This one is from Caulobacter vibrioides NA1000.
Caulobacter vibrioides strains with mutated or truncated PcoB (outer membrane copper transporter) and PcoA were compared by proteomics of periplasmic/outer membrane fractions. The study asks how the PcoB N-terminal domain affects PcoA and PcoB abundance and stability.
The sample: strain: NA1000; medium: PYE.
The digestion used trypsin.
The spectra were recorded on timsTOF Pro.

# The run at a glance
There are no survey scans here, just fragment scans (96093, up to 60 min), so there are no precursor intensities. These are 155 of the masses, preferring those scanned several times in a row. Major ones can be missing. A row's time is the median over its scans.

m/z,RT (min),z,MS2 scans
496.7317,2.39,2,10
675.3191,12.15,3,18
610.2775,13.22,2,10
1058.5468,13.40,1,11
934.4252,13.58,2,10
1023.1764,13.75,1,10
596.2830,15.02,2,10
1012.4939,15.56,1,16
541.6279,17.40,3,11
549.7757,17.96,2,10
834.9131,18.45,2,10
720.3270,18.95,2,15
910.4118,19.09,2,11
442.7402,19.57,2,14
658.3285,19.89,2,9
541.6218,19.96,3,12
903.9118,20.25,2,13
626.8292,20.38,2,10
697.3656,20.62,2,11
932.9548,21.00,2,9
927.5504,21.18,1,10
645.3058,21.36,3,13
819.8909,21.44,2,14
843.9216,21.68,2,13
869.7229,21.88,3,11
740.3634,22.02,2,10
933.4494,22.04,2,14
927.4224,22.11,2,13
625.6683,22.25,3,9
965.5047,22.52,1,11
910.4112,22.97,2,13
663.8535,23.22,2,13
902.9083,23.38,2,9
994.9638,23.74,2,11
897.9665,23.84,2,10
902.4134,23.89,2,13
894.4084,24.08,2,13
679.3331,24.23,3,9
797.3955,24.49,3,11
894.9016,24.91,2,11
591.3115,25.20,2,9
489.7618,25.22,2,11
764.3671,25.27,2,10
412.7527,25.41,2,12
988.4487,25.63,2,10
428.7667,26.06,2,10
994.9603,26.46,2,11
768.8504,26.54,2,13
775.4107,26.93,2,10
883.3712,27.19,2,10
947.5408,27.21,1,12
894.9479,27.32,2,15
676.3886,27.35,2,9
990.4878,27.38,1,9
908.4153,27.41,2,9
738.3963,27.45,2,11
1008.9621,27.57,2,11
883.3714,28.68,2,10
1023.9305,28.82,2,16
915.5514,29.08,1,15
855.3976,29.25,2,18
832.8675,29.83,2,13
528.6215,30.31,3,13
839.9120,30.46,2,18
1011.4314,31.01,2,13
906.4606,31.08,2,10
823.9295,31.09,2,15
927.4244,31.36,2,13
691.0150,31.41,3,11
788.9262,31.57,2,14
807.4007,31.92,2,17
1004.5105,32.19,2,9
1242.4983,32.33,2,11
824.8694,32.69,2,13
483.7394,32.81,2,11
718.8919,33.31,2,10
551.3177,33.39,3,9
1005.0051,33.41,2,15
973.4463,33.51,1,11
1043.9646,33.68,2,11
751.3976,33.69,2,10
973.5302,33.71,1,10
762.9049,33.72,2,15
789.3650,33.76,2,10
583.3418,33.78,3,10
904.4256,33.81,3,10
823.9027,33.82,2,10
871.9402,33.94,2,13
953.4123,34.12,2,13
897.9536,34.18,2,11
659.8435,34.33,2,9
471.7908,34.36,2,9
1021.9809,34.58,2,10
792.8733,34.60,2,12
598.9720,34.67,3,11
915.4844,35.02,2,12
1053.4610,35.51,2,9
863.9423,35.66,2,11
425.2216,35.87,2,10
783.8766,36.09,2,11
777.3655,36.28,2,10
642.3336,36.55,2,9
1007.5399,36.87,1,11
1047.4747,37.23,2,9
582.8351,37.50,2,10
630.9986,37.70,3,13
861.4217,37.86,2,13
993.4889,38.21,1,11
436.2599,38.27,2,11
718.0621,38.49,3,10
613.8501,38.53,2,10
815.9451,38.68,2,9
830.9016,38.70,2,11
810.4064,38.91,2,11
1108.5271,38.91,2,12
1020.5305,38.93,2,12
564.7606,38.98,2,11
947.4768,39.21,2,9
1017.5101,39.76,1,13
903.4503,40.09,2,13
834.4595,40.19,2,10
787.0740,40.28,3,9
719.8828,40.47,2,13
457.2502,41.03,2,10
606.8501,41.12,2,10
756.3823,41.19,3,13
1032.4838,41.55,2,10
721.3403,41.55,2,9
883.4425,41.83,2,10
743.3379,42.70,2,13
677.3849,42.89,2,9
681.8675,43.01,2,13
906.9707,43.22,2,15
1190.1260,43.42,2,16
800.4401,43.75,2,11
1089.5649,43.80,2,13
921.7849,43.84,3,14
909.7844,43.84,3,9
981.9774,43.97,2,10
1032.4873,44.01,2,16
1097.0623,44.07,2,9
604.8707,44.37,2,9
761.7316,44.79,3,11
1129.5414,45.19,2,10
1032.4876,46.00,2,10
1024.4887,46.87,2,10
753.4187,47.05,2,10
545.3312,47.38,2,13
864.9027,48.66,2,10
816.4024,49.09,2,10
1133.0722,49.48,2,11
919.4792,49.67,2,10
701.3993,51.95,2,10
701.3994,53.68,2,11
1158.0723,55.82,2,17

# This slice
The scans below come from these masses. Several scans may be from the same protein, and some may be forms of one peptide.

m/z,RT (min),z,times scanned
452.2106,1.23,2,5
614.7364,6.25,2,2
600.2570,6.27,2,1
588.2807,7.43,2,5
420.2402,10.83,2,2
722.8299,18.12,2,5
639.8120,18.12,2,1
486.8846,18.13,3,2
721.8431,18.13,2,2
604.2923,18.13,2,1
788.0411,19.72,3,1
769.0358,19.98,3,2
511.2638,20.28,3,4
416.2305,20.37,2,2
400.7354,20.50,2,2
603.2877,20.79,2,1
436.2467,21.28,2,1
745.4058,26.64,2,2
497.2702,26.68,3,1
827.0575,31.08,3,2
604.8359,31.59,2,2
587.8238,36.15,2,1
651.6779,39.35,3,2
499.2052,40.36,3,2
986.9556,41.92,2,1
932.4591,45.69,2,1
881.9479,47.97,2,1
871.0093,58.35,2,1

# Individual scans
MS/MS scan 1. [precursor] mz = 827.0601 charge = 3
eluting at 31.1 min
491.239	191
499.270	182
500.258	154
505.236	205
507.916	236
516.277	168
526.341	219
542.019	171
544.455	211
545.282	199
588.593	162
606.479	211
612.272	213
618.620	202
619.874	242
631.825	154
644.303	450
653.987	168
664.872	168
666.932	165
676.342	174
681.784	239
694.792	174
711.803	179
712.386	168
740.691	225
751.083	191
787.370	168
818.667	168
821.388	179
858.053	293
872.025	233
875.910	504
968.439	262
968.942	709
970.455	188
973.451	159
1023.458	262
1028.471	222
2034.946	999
Leading candidate: MEALVNAPAKPNDYSAYPDAEGR
Confidence in the match: 0.60
Not ruled out: none close
Identified fragments: y(6) = 644.30, b(13)^2 = 676.34, precursor-NH3^3 = 821.39, y(16)^2 = 875.91, y(19) = 2034.95

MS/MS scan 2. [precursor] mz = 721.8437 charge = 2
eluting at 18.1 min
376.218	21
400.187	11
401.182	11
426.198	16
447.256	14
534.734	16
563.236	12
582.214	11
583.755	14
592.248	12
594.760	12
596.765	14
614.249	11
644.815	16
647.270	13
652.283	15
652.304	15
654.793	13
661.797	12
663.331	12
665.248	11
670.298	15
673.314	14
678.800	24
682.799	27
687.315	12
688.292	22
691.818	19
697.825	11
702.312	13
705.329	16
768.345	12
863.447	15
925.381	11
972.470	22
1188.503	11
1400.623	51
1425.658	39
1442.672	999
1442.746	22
Leading candidate: none found

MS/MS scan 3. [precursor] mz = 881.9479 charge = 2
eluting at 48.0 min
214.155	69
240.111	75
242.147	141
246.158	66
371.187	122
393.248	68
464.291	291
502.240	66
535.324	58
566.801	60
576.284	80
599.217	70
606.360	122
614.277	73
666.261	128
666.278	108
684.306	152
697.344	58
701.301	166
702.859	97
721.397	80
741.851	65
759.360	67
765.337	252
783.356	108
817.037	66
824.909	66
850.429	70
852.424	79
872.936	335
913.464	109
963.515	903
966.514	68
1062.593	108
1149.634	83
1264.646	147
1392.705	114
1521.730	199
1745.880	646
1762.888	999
Leading candidate: QIEQDSVLEDAAAFVK
Confidence in the match: 0.99
Not ruled out: none close
Identified fragments: a(2) = 214.16, b(2) = 242.15, b(3) = 371.19, y(3) = 393.25, y(4) = 464.29, y(5) = 535.32, y(11)-NH3^2 = 566.80, y(6) = 606.36, b(5) = 614.28, b(6) = 701.30, y(7) = 721.40, b(7)-NH3 = 783.36, y(8) = 850.43, precursor-H2O^2 = 872.94, b(8) = 913.46, y(9) = 963.52, y(10) = 1062.59, y(11) = 1149.63, y(12) = 1264.65, y(13) = 1392.71, y(14) = 1521.73, precursor = 1762.89

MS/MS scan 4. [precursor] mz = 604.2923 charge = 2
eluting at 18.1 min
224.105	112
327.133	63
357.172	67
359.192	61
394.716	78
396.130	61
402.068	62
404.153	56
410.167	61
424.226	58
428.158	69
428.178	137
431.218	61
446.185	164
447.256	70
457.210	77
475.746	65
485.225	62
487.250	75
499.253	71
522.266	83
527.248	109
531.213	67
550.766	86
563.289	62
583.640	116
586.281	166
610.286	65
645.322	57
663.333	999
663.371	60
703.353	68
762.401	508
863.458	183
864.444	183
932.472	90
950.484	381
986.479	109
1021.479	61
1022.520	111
Leading candidate: ADASTVTDAASAK
Confidence in the match: 0.90
Not ruled out: none close
Identified fragments: b(4)-H2O = 327.13, y(4)-NH3 = 359.19, b(5)-H2O = 428.18, b(5) = 446.19, y(5) = 447.26, y(10)^2 = 475.75, b(6)-H2O = 527.25, y(7)-H2O = 645.32, y(7) = 663.33, y(8) = 762.40, y(9) = 863.46, y(10)-H2O = 932.47, y(10) = 950.48

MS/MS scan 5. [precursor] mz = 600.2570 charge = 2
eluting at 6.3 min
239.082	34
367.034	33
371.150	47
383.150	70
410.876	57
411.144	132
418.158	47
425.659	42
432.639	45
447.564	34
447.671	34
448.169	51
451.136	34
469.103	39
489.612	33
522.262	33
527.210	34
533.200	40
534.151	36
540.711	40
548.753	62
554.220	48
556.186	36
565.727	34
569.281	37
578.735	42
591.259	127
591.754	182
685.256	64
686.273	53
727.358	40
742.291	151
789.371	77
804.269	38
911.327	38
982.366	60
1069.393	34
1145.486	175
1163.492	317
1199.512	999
Leading candidate: KEEAGADDAAAK plus an aluminium ion in place of three protons (+23.958 Da), site not determined
Confidence in the match: 0.40
Not ruled out: none close
Identified fragments: b(11)^2 = 527.21, precursor-H2O^2 = 591.26, precursor-NH3^2 = 591.75, y(8) = 742.29, b(9) = 911.33, b(10) = 982.37, precursor = 1199.51

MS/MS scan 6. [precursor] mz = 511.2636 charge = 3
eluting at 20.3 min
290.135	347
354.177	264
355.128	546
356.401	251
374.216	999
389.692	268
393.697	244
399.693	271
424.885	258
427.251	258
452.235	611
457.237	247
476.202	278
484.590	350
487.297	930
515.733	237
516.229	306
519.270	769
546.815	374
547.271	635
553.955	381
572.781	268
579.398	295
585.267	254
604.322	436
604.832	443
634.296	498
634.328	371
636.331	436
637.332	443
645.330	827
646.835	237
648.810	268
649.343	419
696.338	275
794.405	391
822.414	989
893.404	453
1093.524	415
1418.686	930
Leading candidate: LEPVTVDHHDELK
Confidence in the match: 0.90
Not ruled out: none close
Identified fragments: y(6)^2 = 389.69, y(9)^2 = 547.27, y(11)-H2O^2 = 636.33, y(11)^2 = 645.33, y(7) = 893.40, y(9) = 1093.52, y(12) = 1418.69

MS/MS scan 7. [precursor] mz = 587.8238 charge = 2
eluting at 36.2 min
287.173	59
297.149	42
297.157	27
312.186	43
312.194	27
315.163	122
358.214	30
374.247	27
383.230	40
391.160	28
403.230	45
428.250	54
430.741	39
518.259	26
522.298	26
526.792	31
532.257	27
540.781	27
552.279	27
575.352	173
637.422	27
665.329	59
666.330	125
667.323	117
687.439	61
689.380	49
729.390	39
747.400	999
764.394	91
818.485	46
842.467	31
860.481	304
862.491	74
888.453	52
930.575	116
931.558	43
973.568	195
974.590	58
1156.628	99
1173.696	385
Leading candidate: VNTLKTDVER
Confidence in the match: 0.90
Not ruled out: none close
Identified fragments: a(3) = 287.17, b(3)-H2O = 297.16, b(3) = 315.16, y(3) = 403.23, b(4) = 428.25, y(7)^2 = 430.74, y(4) = 518.26, y(6)-H2O = 729.39, y(6) = 747.40, y(7)-H2O = 842.47, y(7) = 860.48

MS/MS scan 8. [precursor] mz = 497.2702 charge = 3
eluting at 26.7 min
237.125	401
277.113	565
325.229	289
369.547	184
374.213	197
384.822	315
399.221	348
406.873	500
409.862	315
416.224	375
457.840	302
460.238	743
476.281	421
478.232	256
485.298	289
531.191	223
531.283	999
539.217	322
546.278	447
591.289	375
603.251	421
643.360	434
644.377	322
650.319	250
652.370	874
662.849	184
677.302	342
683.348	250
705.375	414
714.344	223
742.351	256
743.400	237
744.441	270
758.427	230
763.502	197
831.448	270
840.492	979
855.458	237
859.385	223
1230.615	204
Leading candidate: GEATYKPVLGEVAR
Confidence in the match: 0.90
Not ruled out: none close
Identified fragments: internal VLGE = 399.22, y(9)-NH3^2 = 476.28, y(5) = 531.28, y(12)-H2O^2 = 643.36, y(6) = 644.38, b(6) = 650.32, y(12)^2 = 652.37, y(8) = 840.49

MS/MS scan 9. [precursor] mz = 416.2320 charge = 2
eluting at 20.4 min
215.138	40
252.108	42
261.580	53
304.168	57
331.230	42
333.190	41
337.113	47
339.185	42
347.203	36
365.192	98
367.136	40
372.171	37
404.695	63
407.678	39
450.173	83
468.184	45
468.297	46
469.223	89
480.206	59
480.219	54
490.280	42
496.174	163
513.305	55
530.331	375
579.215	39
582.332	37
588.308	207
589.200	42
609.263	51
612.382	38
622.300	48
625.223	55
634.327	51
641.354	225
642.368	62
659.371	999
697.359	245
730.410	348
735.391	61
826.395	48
Leading candidate: TAELLER
Confidence in the match: 0.90
Not ruled out: none close
Identified fragments: y(4)-NH3 = 513.31, y(4) = 530.33, y(5)-H2O = 641.35, y(5) = 659.37, y(6) = 730.41

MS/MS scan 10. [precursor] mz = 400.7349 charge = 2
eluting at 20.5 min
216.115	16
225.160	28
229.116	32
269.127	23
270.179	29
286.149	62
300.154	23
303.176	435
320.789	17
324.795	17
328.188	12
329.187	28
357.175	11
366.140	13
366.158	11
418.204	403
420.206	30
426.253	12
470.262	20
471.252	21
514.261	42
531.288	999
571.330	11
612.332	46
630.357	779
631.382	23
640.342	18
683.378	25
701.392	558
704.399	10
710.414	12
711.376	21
Leading candidate: VAVLDAGR
Confidence in the match: 0.99
Not ruled out: none close
Identified fragments: internal LD = 229.12, b(3) = 270.18, y(3)-NH3 = 286.15, internal LDA = 300.15, y(3) = 303.18, internal VLD = 328.19, internal LDAG = 357.18, y(4) = 418.20, y(5)-NH3 = 514.26, y(5) = 531.29, y(6) = 630.36, y(7)-H2O = 683.38, y(7) = 701.39

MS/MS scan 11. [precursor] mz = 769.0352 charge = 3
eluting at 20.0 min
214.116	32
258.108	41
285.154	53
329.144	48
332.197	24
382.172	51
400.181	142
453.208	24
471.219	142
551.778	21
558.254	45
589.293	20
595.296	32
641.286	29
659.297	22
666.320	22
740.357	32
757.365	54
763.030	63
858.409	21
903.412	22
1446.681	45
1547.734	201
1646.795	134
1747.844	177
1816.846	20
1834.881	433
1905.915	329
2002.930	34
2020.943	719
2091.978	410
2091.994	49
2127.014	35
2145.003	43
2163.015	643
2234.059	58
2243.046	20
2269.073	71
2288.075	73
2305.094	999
Leading candidate: AAAADASTVTDAASAKDQAAADANK
Confidence in the match: 0.99
Not ruled out: none close
Identified fragments: b(3) = 214.12, internal AAD = 258.11, b(4) = 285.15, internal AAAD = 329.14, y(3) = 332.20, b(5)-H2O = 382.17, b(5) = 400.18, b(6)-H2O = 453.21, b(6) = 471.22, y(11)^2 = 551.78, b(7) = 558.25, y(6) = 589.29, y(12)^2 = 595.30, b(8)-H2O = 641.29, b(8) = 659.30, y(14)^2 = 666.32, b(9)-H2O = 740.36, precursor-H2O^3 = 763.03, y(9) = 903.41, y(15) = 1446.68, y(16) = 1547.73, y(17) = 1646.80, y(18) = 1747.84, y(19)-H2O = 1816.85, y(19) = 1834.88, y(20) = 1905.92, y(21)-H2O = 2002.93, y(21) = 2020.94, y(22) = 2091.98, y(23)-H2O = 2145.00, y(23) = 2163.02, y(24) = 2234.06, precursor = 2305.09

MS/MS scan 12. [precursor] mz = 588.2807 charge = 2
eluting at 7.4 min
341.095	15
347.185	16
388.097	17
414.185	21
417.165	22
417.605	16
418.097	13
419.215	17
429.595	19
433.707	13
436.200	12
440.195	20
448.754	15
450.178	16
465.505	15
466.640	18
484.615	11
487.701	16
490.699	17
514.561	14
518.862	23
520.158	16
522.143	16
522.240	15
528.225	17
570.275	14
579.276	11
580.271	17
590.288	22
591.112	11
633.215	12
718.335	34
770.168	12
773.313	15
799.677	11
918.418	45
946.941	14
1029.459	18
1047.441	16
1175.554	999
Leading candidate: KEEAGADDAAAK
Confidence in the match: 0.90
Not ruled out: none close
Identified fragments: precursor-H2O^2 = 579.28, y(6) = 590.29, y(8) = 718.34, y(10) = 918.42, b(11) = 1029.46, y(11) = 1047.44, precursor = 1175.55

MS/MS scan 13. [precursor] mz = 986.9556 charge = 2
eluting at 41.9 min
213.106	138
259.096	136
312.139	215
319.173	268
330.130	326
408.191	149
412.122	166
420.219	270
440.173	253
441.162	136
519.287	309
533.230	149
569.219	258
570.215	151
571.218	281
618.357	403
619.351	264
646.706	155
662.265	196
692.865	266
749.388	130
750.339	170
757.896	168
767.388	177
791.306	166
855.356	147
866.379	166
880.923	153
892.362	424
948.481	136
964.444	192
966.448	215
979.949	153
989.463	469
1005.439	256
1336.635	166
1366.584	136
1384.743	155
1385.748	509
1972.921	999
Leading candidate: MIYVTC[Carbamidomethyl]SLLTEENEDR
Confidence in the match: 0.90
Not ruled out: none close
Identified fragments: b(3) = 408.19, y(4) = 533.23, y(5) = 662.27, b(6)-H2O = 750.34, y(6) = 791.31, b(7) = 855.36, y(7) = 892.36, y(8) = 1005.44

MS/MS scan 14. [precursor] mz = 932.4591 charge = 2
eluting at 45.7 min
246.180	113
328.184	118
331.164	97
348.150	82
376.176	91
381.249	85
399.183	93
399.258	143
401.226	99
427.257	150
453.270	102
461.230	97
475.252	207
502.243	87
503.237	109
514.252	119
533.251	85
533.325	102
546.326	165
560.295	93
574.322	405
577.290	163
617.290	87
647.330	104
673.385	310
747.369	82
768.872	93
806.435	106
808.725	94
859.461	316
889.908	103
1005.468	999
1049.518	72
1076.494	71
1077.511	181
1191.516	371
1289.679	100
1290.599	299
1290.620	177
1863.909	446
Leading candidate: IDVVFVDAPC[Carbamidomethyl]TGAGTWR
Confidence in the match: 0.90
Not ruled out: none close
Identified fragments: b(3) = 328.18, b(4) = 427.26, y(4)-NH3 = 502.24, y(9)^2 = 503.24, b(5) = 574.32, y(6) = 647.33, b(6) = 673.39, y(14)^2 = 768.87, b(8) = 859.46, y(9) = 1005.47, y(10) = 1076.49, y(11) = 1191.52, y(12) = 1290.60, precursor = 1863.91

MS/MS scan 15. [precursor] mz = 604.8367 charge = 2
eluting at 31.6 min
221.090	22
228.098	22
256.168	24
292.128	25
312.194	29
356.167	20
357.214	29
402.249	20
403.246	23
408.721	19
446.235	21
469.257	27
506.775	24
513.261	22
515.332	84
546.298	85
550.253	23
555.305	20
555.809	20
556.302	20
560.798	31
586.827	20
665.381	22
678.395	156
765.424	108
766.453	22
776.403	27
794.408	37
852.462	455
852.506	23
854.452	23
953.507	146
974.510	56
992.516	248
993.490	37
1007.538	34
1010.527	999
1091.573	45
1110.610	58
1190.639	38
Leading candidate: VVGTSSYLNIR
Confidence in the match: 0.99
Not ruled out: none close
Identified fragments: b(3) = 256.17, b(4) = 357.21, y(3) = 402.25, b(6)-H2O = 513.26, y(4) = 515.33, y(10)-H2O^2 = 546.30, y(10)^2 = 555.31, y(10)^2 13C = 555.81, y(5) = 678.40, y(6) = 765.42, y(7) = 852.46, y(8) = 953.51, y(9)-H2O = 992.52, y(9)-NH3 = 993.49, y(9) = 1010.53, y(10)-H2O = 1091.57

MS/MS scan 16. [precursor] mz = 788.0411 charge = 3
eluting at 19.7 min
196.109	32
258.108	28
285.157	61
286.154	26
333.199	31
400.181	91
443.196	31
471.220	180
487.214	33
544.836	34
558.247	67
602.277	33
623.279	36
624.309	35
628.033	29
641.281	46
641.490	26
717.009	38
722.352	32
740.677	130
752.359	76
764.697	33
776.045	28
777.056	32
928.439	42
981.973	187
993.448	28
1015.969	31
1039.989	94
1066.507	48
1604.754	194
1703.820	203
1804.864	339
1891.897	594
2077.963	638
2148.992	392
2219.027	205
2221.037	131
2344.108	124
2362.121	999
Leading candidate: AAAADASTVTDAASAK[Carbamidomethyl]DQAAADANK
Confidence in the match: 0.25
Not ruled out: none close
Identified fragments: b(3)-H2O = 196.11, internal AAD = 258.11, b(4) = 285.16, b(5) = 400.18, b(6) = 471.22, b(7) = 558.25, b(8)-H2O = 641.28, y(22)^3 = 717.01, y(15)^2 = 752.36, y(20)^2 = 981.97, b(22)^2 = 1015.97, y(16) = 1604.75, y(17) = 1703.82, y(18) = 1804.86, y(19) = 1891.90, y(21) = 2077.96, y(22) = 2148.99, precursor = 2362.12

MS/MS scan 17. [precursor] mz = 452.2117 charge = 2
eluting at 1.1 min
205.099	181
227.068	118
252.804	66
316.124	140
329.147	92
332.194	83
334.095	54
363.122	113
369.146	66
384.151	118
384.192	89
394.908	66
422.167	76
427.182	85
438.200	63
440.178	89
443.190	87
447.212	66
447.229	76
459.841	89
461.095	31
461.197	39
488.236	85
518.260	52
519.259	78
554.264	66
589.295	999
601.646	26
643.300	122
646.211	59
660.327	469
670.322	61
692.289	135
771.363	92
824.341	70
Leading candidate: DQAAADANK
Confidence in the match: 0.99
Not ruled out: none close
Identified fragments: b(2)-NH3 = 227.07, internal AAAD = 329.15, y(3) = 332.19, b(4)-NH3 = 369.15, b(5)-NH3 = 440.18, y(4) = 447.21, y(5) = 518.26, y(6) = 589.30, y(7)-NH3 = 643.30, y(7) = 660.33, y(8)-NH3 = 771.36

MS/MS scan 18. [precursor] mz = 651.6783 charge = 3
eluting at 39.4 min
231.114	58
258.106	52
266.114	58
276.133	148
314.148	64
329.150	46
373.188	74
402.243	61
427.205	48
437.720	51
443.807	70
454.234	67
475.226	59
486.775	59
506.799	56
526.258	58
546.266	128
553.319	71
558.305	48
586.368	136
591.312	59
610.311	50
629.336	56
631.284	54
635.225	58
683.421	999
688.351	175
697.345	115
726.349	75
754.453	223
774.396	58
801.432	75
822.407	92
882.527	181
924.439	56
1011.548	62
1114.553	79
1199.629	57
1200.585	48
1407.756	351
Leading candidate: GFAAAGAPLDAEQAPALVQR
Confidence in the match: 0.90
Not ruled out: none close
Identified fragments: internal EQ = 258.11, b(3) = 276.13, y(3) = 402.24, b(6) = 475.23, b(7) = 546.27, y(5) = 586.37, y(6) = 683.42, y(7) = 754.45, y(8) = 882.53, b(11)-H2O = 924.44, y(9) = 1011.55, y(13) = 1407.76

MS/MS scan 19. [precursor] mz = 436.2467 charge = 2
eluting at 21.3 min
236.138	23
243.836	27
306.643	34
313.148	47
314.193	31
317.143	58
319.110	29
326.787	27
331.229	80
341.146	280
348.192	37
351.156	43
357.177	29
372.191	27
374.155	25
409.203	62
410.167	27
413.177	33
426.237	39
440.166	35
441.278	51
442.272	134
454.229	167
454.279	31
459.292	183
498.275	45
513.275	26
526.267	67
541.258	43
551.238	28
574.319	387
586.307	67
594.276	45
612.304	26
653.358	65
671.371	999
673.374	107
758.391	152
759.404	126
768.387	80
Leading candidate: LSPDQLAK
Confidence in the match: 0.99
Not ruled out: none close
Identified fragments: y(3) = 331.23, internal PDQ = 341.15, internal DQL = 357.18, y(4)-H2O = 441.28, y(4)-NH3 = 442.27, internal PDQL = 454.23, y(4) = 459.29, b(5) = 541.26, y(5) = 574.32, y(6)-H2O = 653.36, y(6) = 671.37, y(7) = 758.39

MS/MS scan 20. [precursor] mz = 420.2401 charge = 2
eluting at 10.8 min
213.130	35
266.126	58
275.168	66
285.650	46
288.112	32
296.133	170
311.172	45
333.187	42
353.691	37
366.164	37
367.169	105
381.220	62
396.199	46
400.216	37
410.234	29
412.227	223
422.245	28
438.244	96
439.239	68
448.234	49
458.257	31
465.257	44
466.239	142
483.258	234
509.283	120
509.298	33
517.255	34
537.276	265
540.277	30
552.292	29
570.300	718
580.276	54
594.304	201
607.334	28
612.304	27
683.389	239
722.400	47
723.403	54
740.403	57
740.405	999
Leading candidate: VGLSAHAGK
Confidence in the match: 0.99
Not ruled out: none close
Identified fragments: y(3) = 275.17, y(6)^2 = 285.65, internal SAH = 296.13, y(7)-H2O^2 = 333.19, internal SAHA = 367.17, b(5)-H2O = 410.23, y(4) = 412.23, y(5)-NH3 = 466.24, y(5) = 483.26, y(6)-H2O = 552.29, y(6) = 570.30, y(7) = 683.39, y(8)-H2O = 722.40, y(8) = 740.41

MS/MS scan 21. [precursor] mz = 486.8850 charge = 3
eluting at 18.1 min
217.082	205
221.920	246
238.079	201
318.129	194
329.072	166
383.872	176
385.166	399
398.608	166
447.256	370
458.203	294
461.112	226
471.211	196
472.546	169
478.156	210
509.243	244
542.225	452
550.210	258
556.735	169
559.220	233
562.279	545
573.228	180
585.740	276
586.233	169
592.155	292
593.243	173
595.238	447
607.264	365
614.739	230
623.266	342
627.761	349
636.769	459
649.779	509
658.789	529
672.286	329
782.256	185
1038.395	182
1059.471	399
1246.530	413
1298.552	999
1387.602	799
Leading candidate: AAAADASTVTDAASAK with a calcium ion in place of two protons (+37.947 Da); the site is not settled
Confidence in the match: 0.40
Not ruled out: none close
Identified fragments: y(5) = 447.26, b(6) = 471.21, y(13)^2 = 623.27, y(14)-H2O^2 = 649.78, y(14)^2 = 658.79, y(11) = 1059.47, y(14)-H2O = 1298.55, y(15) = 1387.60

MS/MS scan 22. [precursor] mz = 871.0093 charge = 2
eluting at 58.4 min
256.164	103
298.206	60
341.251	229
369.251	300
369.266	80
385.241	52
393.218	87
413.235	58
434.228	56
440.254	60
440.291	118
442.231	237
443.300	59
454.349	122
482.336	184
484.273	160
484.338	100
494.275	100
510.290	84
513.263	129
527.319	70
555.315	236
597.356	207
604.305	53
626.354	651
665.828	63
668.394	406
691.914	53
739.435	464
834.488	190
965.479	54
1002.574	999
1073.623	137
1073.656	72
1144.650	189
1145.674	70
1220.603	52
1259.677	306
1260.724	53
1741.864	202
Leading candidate: ALALIDAAPAGVLATAFR
Confidence in the match: 0.99
Not ruled out: none close
Identified fragments: b(3) = 256.16, b(4) = 369.25, y(3) = 393.22, b(5) = 482.34, y(4) = 494.28, b(6) = 597.36, b(7) = 668.39, b(8) = 739.44, y(8) = 834.49, y(10) = 1002.57, y(11) = 1073.62, y(12) = 1144.65, y(13) = 1259.68

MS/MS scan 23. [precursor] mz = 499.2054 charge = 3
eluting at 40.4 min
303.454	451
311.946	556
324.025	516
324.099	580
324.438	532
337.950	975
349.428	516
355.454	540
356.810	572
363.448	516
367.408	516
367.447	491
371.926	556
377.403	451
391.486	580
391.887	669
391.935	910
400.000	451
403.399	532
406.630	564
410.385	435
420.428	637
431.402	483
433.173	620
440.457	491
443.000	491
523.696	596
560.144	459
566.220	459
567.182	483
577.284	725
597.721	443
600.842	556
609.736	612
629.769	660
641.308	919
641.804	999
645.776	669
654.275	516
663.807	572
Leading candidate: none found

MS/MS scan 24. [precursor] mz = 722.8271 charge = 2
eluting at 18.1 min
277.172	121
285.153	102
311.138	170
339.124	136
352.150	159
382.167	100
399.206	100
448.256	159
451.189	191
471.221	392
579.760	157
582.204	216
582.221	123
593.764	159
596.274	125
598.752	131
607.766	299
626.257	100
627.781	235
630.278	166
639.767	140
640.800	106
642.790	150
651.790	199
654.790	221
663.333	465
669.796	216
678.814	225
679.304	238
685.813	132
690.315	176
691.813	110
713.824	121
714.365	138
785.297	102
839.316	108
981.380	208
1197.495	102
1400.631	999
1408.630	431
Leading candidate: AAAADASTVTDAASAK, carrying an aluminium ion in place of three protons (+23.958 Da) at an undetermined site
Confidence in the match: 0.40
Not ruled out: none close
Identified fragments: b(4) = 285.15, b(7) = 582.20, y(13)-NH3^2 = 607.77, y(14)-H2O^2 = 642.79, y(14)^2 = 651.79, y(7) = 663.33, precursor-H2O^2 = 713.82

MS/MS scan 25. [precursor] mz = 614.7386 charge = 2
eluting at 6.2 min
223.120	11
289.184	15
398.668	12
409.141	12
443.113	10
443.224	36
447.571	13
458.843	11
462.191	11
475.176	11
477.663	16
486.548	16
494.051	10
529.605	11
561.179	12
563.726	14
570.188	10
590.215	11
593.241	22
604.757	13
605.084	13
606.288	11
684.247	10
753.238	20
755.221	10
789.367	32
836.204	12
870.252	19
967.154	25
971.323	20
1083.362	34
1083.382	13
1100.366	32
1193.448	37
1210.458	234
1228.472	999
Leading candidate: KEEAGADDAAAK with an iron(III) ion in place of three protons (+52.911 Da); the site is not settled
Confidence in the match: 0.40
Not ruled out: none close
Identified fragments: y(3) = 289.18, y(10)-NH3^2 = 477.66, y(9) = 789.37, y(10) = 971.32, y(11)-NH3 = 1083.36, y(11) = 1100.37, precursor = 1228.47

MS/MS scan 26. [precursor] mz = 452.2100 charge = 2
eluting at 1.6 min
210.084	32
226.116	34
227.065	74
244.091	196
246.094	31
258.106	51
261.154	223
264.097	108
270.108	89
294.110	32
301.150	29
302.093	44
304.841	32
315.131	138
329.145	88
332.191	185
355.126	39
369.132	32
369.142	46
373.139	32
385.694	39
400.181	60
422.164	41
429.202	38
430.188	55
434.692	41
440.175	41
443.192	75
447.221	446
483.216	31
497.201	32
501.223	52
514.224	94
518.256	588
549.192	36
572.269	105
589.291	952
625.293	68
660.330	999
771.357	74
The same precursor as scan 17 and at about the same time. The peaks in common include that scan's y(3), y(4), y(5), y(6) and y(7).
Leading candidate: DQAAADANK
Confidence in the match: 0.99
Not ruled out: none close
Identified fragments: b(2)-NH3 = 227.07, b(2) = 244.09, internal AAD = 258.11, y(2) = 261.15, b(3) = 315.13, internal AAAD = 329.15, y(3) = 332.19, b(4)-NH3 = 369.14, y(8)-H2O^2 = 385.69, y(4)-NH3 = 430.19, b(5)-NH3 = 440.18, y(4) = 447.22, y(5)-NH3 = 501.22, y(5) = 518.26, y(6)-NH3 = 572.27, y(6) = 589.29, y(7) = 660.33, y(8)-NH3 = 771.36

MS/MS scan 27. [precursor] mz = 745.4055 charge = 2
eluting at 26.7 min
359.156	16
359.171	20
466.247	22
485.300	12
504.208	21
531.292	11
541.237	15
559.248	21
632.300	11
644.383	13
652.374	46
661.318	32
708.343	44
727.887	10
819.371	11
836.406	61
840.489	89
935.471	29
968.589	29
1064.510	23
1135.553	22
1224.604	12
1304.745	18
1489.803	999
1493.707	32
Same neutral mass as scan 8, at another charge and at about the same time. The peaks in common include that scan's y(5), y(6), y(8) and y(12)^2.
Leading candidate: GEATYKPVLGEVAR
Confidence in the match: 0.90
Not ruled out: none close
Identified fragments: b(4) = 359.16, b(5)-H2O = 504.21, y(5) = 531.29, b(6)-H2O = 632.30, y(6) = 644.38, y(12)^2 = 652.37, y(8) = 840.49, y(9) = 968.59, precursor = 1489.80

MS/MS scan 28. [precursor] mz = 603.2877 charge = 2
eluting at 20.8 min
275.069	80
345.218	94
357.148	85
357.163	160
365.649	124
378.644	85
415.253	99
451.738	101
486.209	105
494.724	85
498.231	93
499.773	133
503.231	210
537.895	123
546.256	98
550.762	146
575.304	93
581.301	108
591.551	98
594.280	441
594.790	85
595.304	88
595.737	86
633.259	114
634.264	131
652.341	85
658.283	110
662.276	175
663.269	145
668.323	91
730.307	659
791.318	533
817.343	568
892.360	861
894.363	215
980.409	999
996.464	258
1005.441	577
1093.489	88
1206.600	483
Compared with scan 13, this peptide measures about 767.34 Da lighter. Recurring here: scan 13's y(5), y(6), y(7) and y(8).
Leading candidate: SLLTEENEDR
Confidence in the match: 0.75
Not ruled out: none close
Identified fragments: b(4) = 415.25, y(8)-NH3^2 = 494.72, y(8)^2 = 503.23, y(9)-H2O^2 = 550.76, precursor-H2O^2 = 594.28, y(5) = 662.28, y(6) = 791.32, y(7) = 892.36, y(8) = 1005.44

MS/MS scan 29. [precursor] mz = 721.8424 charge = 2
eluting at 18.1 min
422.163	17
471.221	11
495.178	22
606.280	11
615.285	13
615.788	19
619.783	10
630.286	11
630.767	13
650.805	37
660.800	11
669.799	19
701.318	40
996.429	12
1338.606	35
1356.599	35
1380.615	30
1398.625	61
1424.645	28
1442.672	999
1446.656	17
Leading candidate: AAAADASTVTDAASAK plus a sodium ion in place of a proton (+21.982 Da), site not determined
Confidence in the match: 0.40
Not ruled out: none close
Identified fragments: b(5) = 422.16, y(13)-H2O^2 = 606.28, y(13)^2 = 615.29, y(13)^2 13C = 615.79, y(14)^2 = 650.81, b(11) = 996.43, precursor = 1442.67

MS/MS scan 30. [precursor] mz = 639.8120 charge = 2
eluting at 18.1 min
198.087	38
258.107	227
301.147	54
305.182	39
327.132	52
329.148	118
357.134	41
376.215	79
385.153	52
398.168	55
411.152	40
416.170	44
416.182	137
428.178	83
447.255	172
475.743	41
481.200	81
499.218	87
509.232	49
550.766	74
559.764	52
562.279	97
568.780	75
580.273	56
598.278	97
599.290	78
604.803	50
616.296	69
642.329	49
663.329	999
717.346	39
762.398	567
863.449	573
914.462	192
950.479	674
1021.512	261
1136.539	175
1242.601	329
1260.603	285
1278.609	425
Relative to scan 4, the neutral mass is about 71.04 Da heavier. The peaks in common include scan 4's y(5), y(7), y(8), y(9), y(10) and y(10)^2.
Leading candidate: AADASTVTDAASAK
Confidence in the match: 0.99
Not ruled out: none close
Identified fragments: b(3) = 258.11, y(3) = 305.18, b(4) = 329.15, y(4) = 376.22, b(5)-H2O = 398.17, b(5) = 416.18, y(5) = 447.26, y(10)^2 = 475.74, b(6)-H2O = 499.22, y(12)-H2O^2 = 559.76, y(6) = 562.28, y(12)^2 = 568.78, b(7)-H2O = 598.28, b(7) = 616.30, y(7) = 663.33, b(8) = 717.35, y(8) = 762.40, y(9) = 863.45, y(10) = 950.48, y(11) = 1021.51, y(12) = 1136.54, precursor = 1278.61

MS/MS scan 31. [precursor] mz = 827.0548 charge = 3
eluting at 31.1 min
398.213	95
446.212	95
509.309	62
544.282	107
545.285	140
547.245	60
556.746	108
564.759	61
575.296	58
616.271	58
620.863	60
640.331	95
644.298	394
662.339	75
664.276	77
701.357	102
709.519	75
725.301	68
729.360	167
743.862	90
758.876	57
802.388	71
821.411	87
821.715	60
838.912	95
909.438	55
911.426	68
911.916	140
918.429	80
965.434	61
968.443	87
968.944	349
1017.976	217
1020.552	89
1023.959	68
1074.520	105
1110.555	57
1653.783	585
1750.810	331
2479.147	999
Leading candidate: MEALVNAPAKPNDYSAYPDAEGR
Confidence in the match: 0.90
Not ruled out: none close
Identified fragments: b(5) = 544.28, y(5) = 547.25, y(10)^2 = 564.76, y(6) = 644.30, b(7) = 729.36, b(17)-H2O^2 = 909.44, y(17)^2 = 911.43, b(17)^2 = 918.43, y(9) = 965.43, y(18)^2 = 968.44, y(19)^2 = 1017.98, y(20)^2 = 1074.52, y(16) = 1750.81, precursor = 2479.15

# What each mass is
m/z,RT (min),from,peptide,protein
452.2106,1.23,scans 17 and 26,DQAAADANK,Lipoprotein (A0A0H3IXN5)
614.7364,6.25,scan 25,"KEEAGADDAAAK and an iron(III) ion in place of three protons (+52.911 Da), position not fixed by the fragments (only a guess)","Lipoprotein (A0A0H3IXN5), if the peptide is right"
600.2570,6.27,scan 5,KEEAGADDAAAK with an aluminium ion in place of three protons (+23.958 Da); the site is not settled (only a guess),"Lipoprotein (A0A0H3IXN5), if the peptide is right"
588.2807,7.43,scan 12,KEEAGADDAAAK,Lipoprotein (A0A0H3IXN5)
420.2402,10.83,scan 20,VGLSAHAGK,metN
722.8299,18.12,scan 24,AAAADASTVTDAASAK with an aluminium ion in place of three protons (+23.958 Da); the site is not settled (only a guess),"Lipoprotein (A0A0H3IXN5), if the peptide is right"
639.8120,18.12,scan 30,AADASTVTDAASAK,Lipoprotein (A0A0H3IXN5)
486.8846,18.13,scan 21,AAAADASTVTDAASAK with a calcium ion in place of two protons (+37.947 Da) (unlocalised) (only a guess),"Lipoprotein (A0A0H3IXN5), if the peptide is right"
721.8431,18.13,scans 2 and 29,"AAAADASTVTDAASAK plus a sodium ion in place of a proton (+21.982 Da), site not determined (only a guess)","Lipoprotein (A0A0H3IXN5), if the peptide is right"
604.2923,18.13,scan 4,ADASTVTDAASAK,Lipoprotein (A0A0H3IXN5)
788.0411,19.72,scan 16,AAAADASTVTDAASAK[Carbamidomethyl]DQAAADANK (only a guess),"Lipoprotein (A0A0H3IXN5), if the peptide is right"
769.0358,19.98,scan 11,AAAADASTVTDAASAKDQAAADANK,Lipoprotein (A0A0H3IXN5)
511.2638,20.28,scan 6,LEPVTVDHHDELK,Ribosomal-protein-alanine acetyltransferase (A0A0H3C652)
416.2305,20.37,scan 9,TAELLER,metN
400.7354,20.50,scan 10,VAVLDAGR,metN
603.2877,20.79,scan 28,SLLTEENEDR (uncertain),"tRNA/rRNA methyltransferase (A0A0H3C8K3), if the peptide is right"
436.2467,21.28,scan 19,LSPDQLAK,tRNA/rRNA methyltransferase (A0A0H3C8K3)
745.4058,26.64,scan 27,GEATYKPVLGEVAR,metN
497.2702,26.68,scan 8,GEATYKPVLGEVAR,metN
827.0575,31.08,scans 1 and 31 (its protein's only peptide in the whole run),MEALVNAPAKPNDYSAYPDAEGR,trpB (rests on one peptide)
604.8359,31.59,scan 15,VVGTSSYLNIR,Ribosomal-protein-alanine acetyltransferase (A0A0H3C652)
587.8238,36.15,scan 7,VNTLKTDVER,tRNA/rRNA methyltransferase (A0A0H3C8K3)
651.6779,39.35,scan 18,GFAAAGAPLDAEQAPALVQR,gph
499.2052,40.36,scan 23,not assigned,-
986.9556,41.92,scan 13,MIYVTC[Carbamidomethyl]SLLTEENEDR,tRNA/rRNA methyltransferase (A0A0H3C8K3)
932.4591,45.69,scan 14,IDVVFVDAPC[Carbamidomethyl]TGAGTWR,tRNA/rRNA methyltransferase (A0A0H3C8K3)
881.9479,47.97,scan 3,QIEQDSVLEDAAAFVK,tRNA/rRNA methyltransferase (A0A0H3C8K3)
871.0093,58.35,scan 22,ALALIDAAPAGVLATAFR,tRNA/rRNA methyltransferase (A0A0H3C8K3)

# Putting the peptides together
- Scans 3, 7, 13, 14, 19 and 22: 6 peptides of tRNA/rRNA methyltransferase (CCNA_01691, A0A0H3C8K3). These scans cover residues 159-168, 172-189, 302-318, 327-334, 336-351 and 356-371 of its 425 residues. Scan 28 may belong here too.
- Scans 4, 11, 12, 17, 26 and 30: 5 peptides of Lipoprotein (CCNA_03938, A0A0H3IXN5). These scans cover residues 27-63 of its 108 residues. Scans 5, 16, 21, 24, 25 and 29 may belong here too.
- Scans 6 and 15: 2 peptides of Ribosomal-protein-alanine acetyltransferase (CCNA_00727, A0A0H3C652). These scans cover residues 16-28 and 79-89 of its 198 residues.
- Scans 8, 9, 10, 20 and 27: 4 peptides of Methionine import ATP-binding protein MetN (metN, Q9A502). These scans cover residues 119-134, 209-216 and 263-276 of its 332 residues.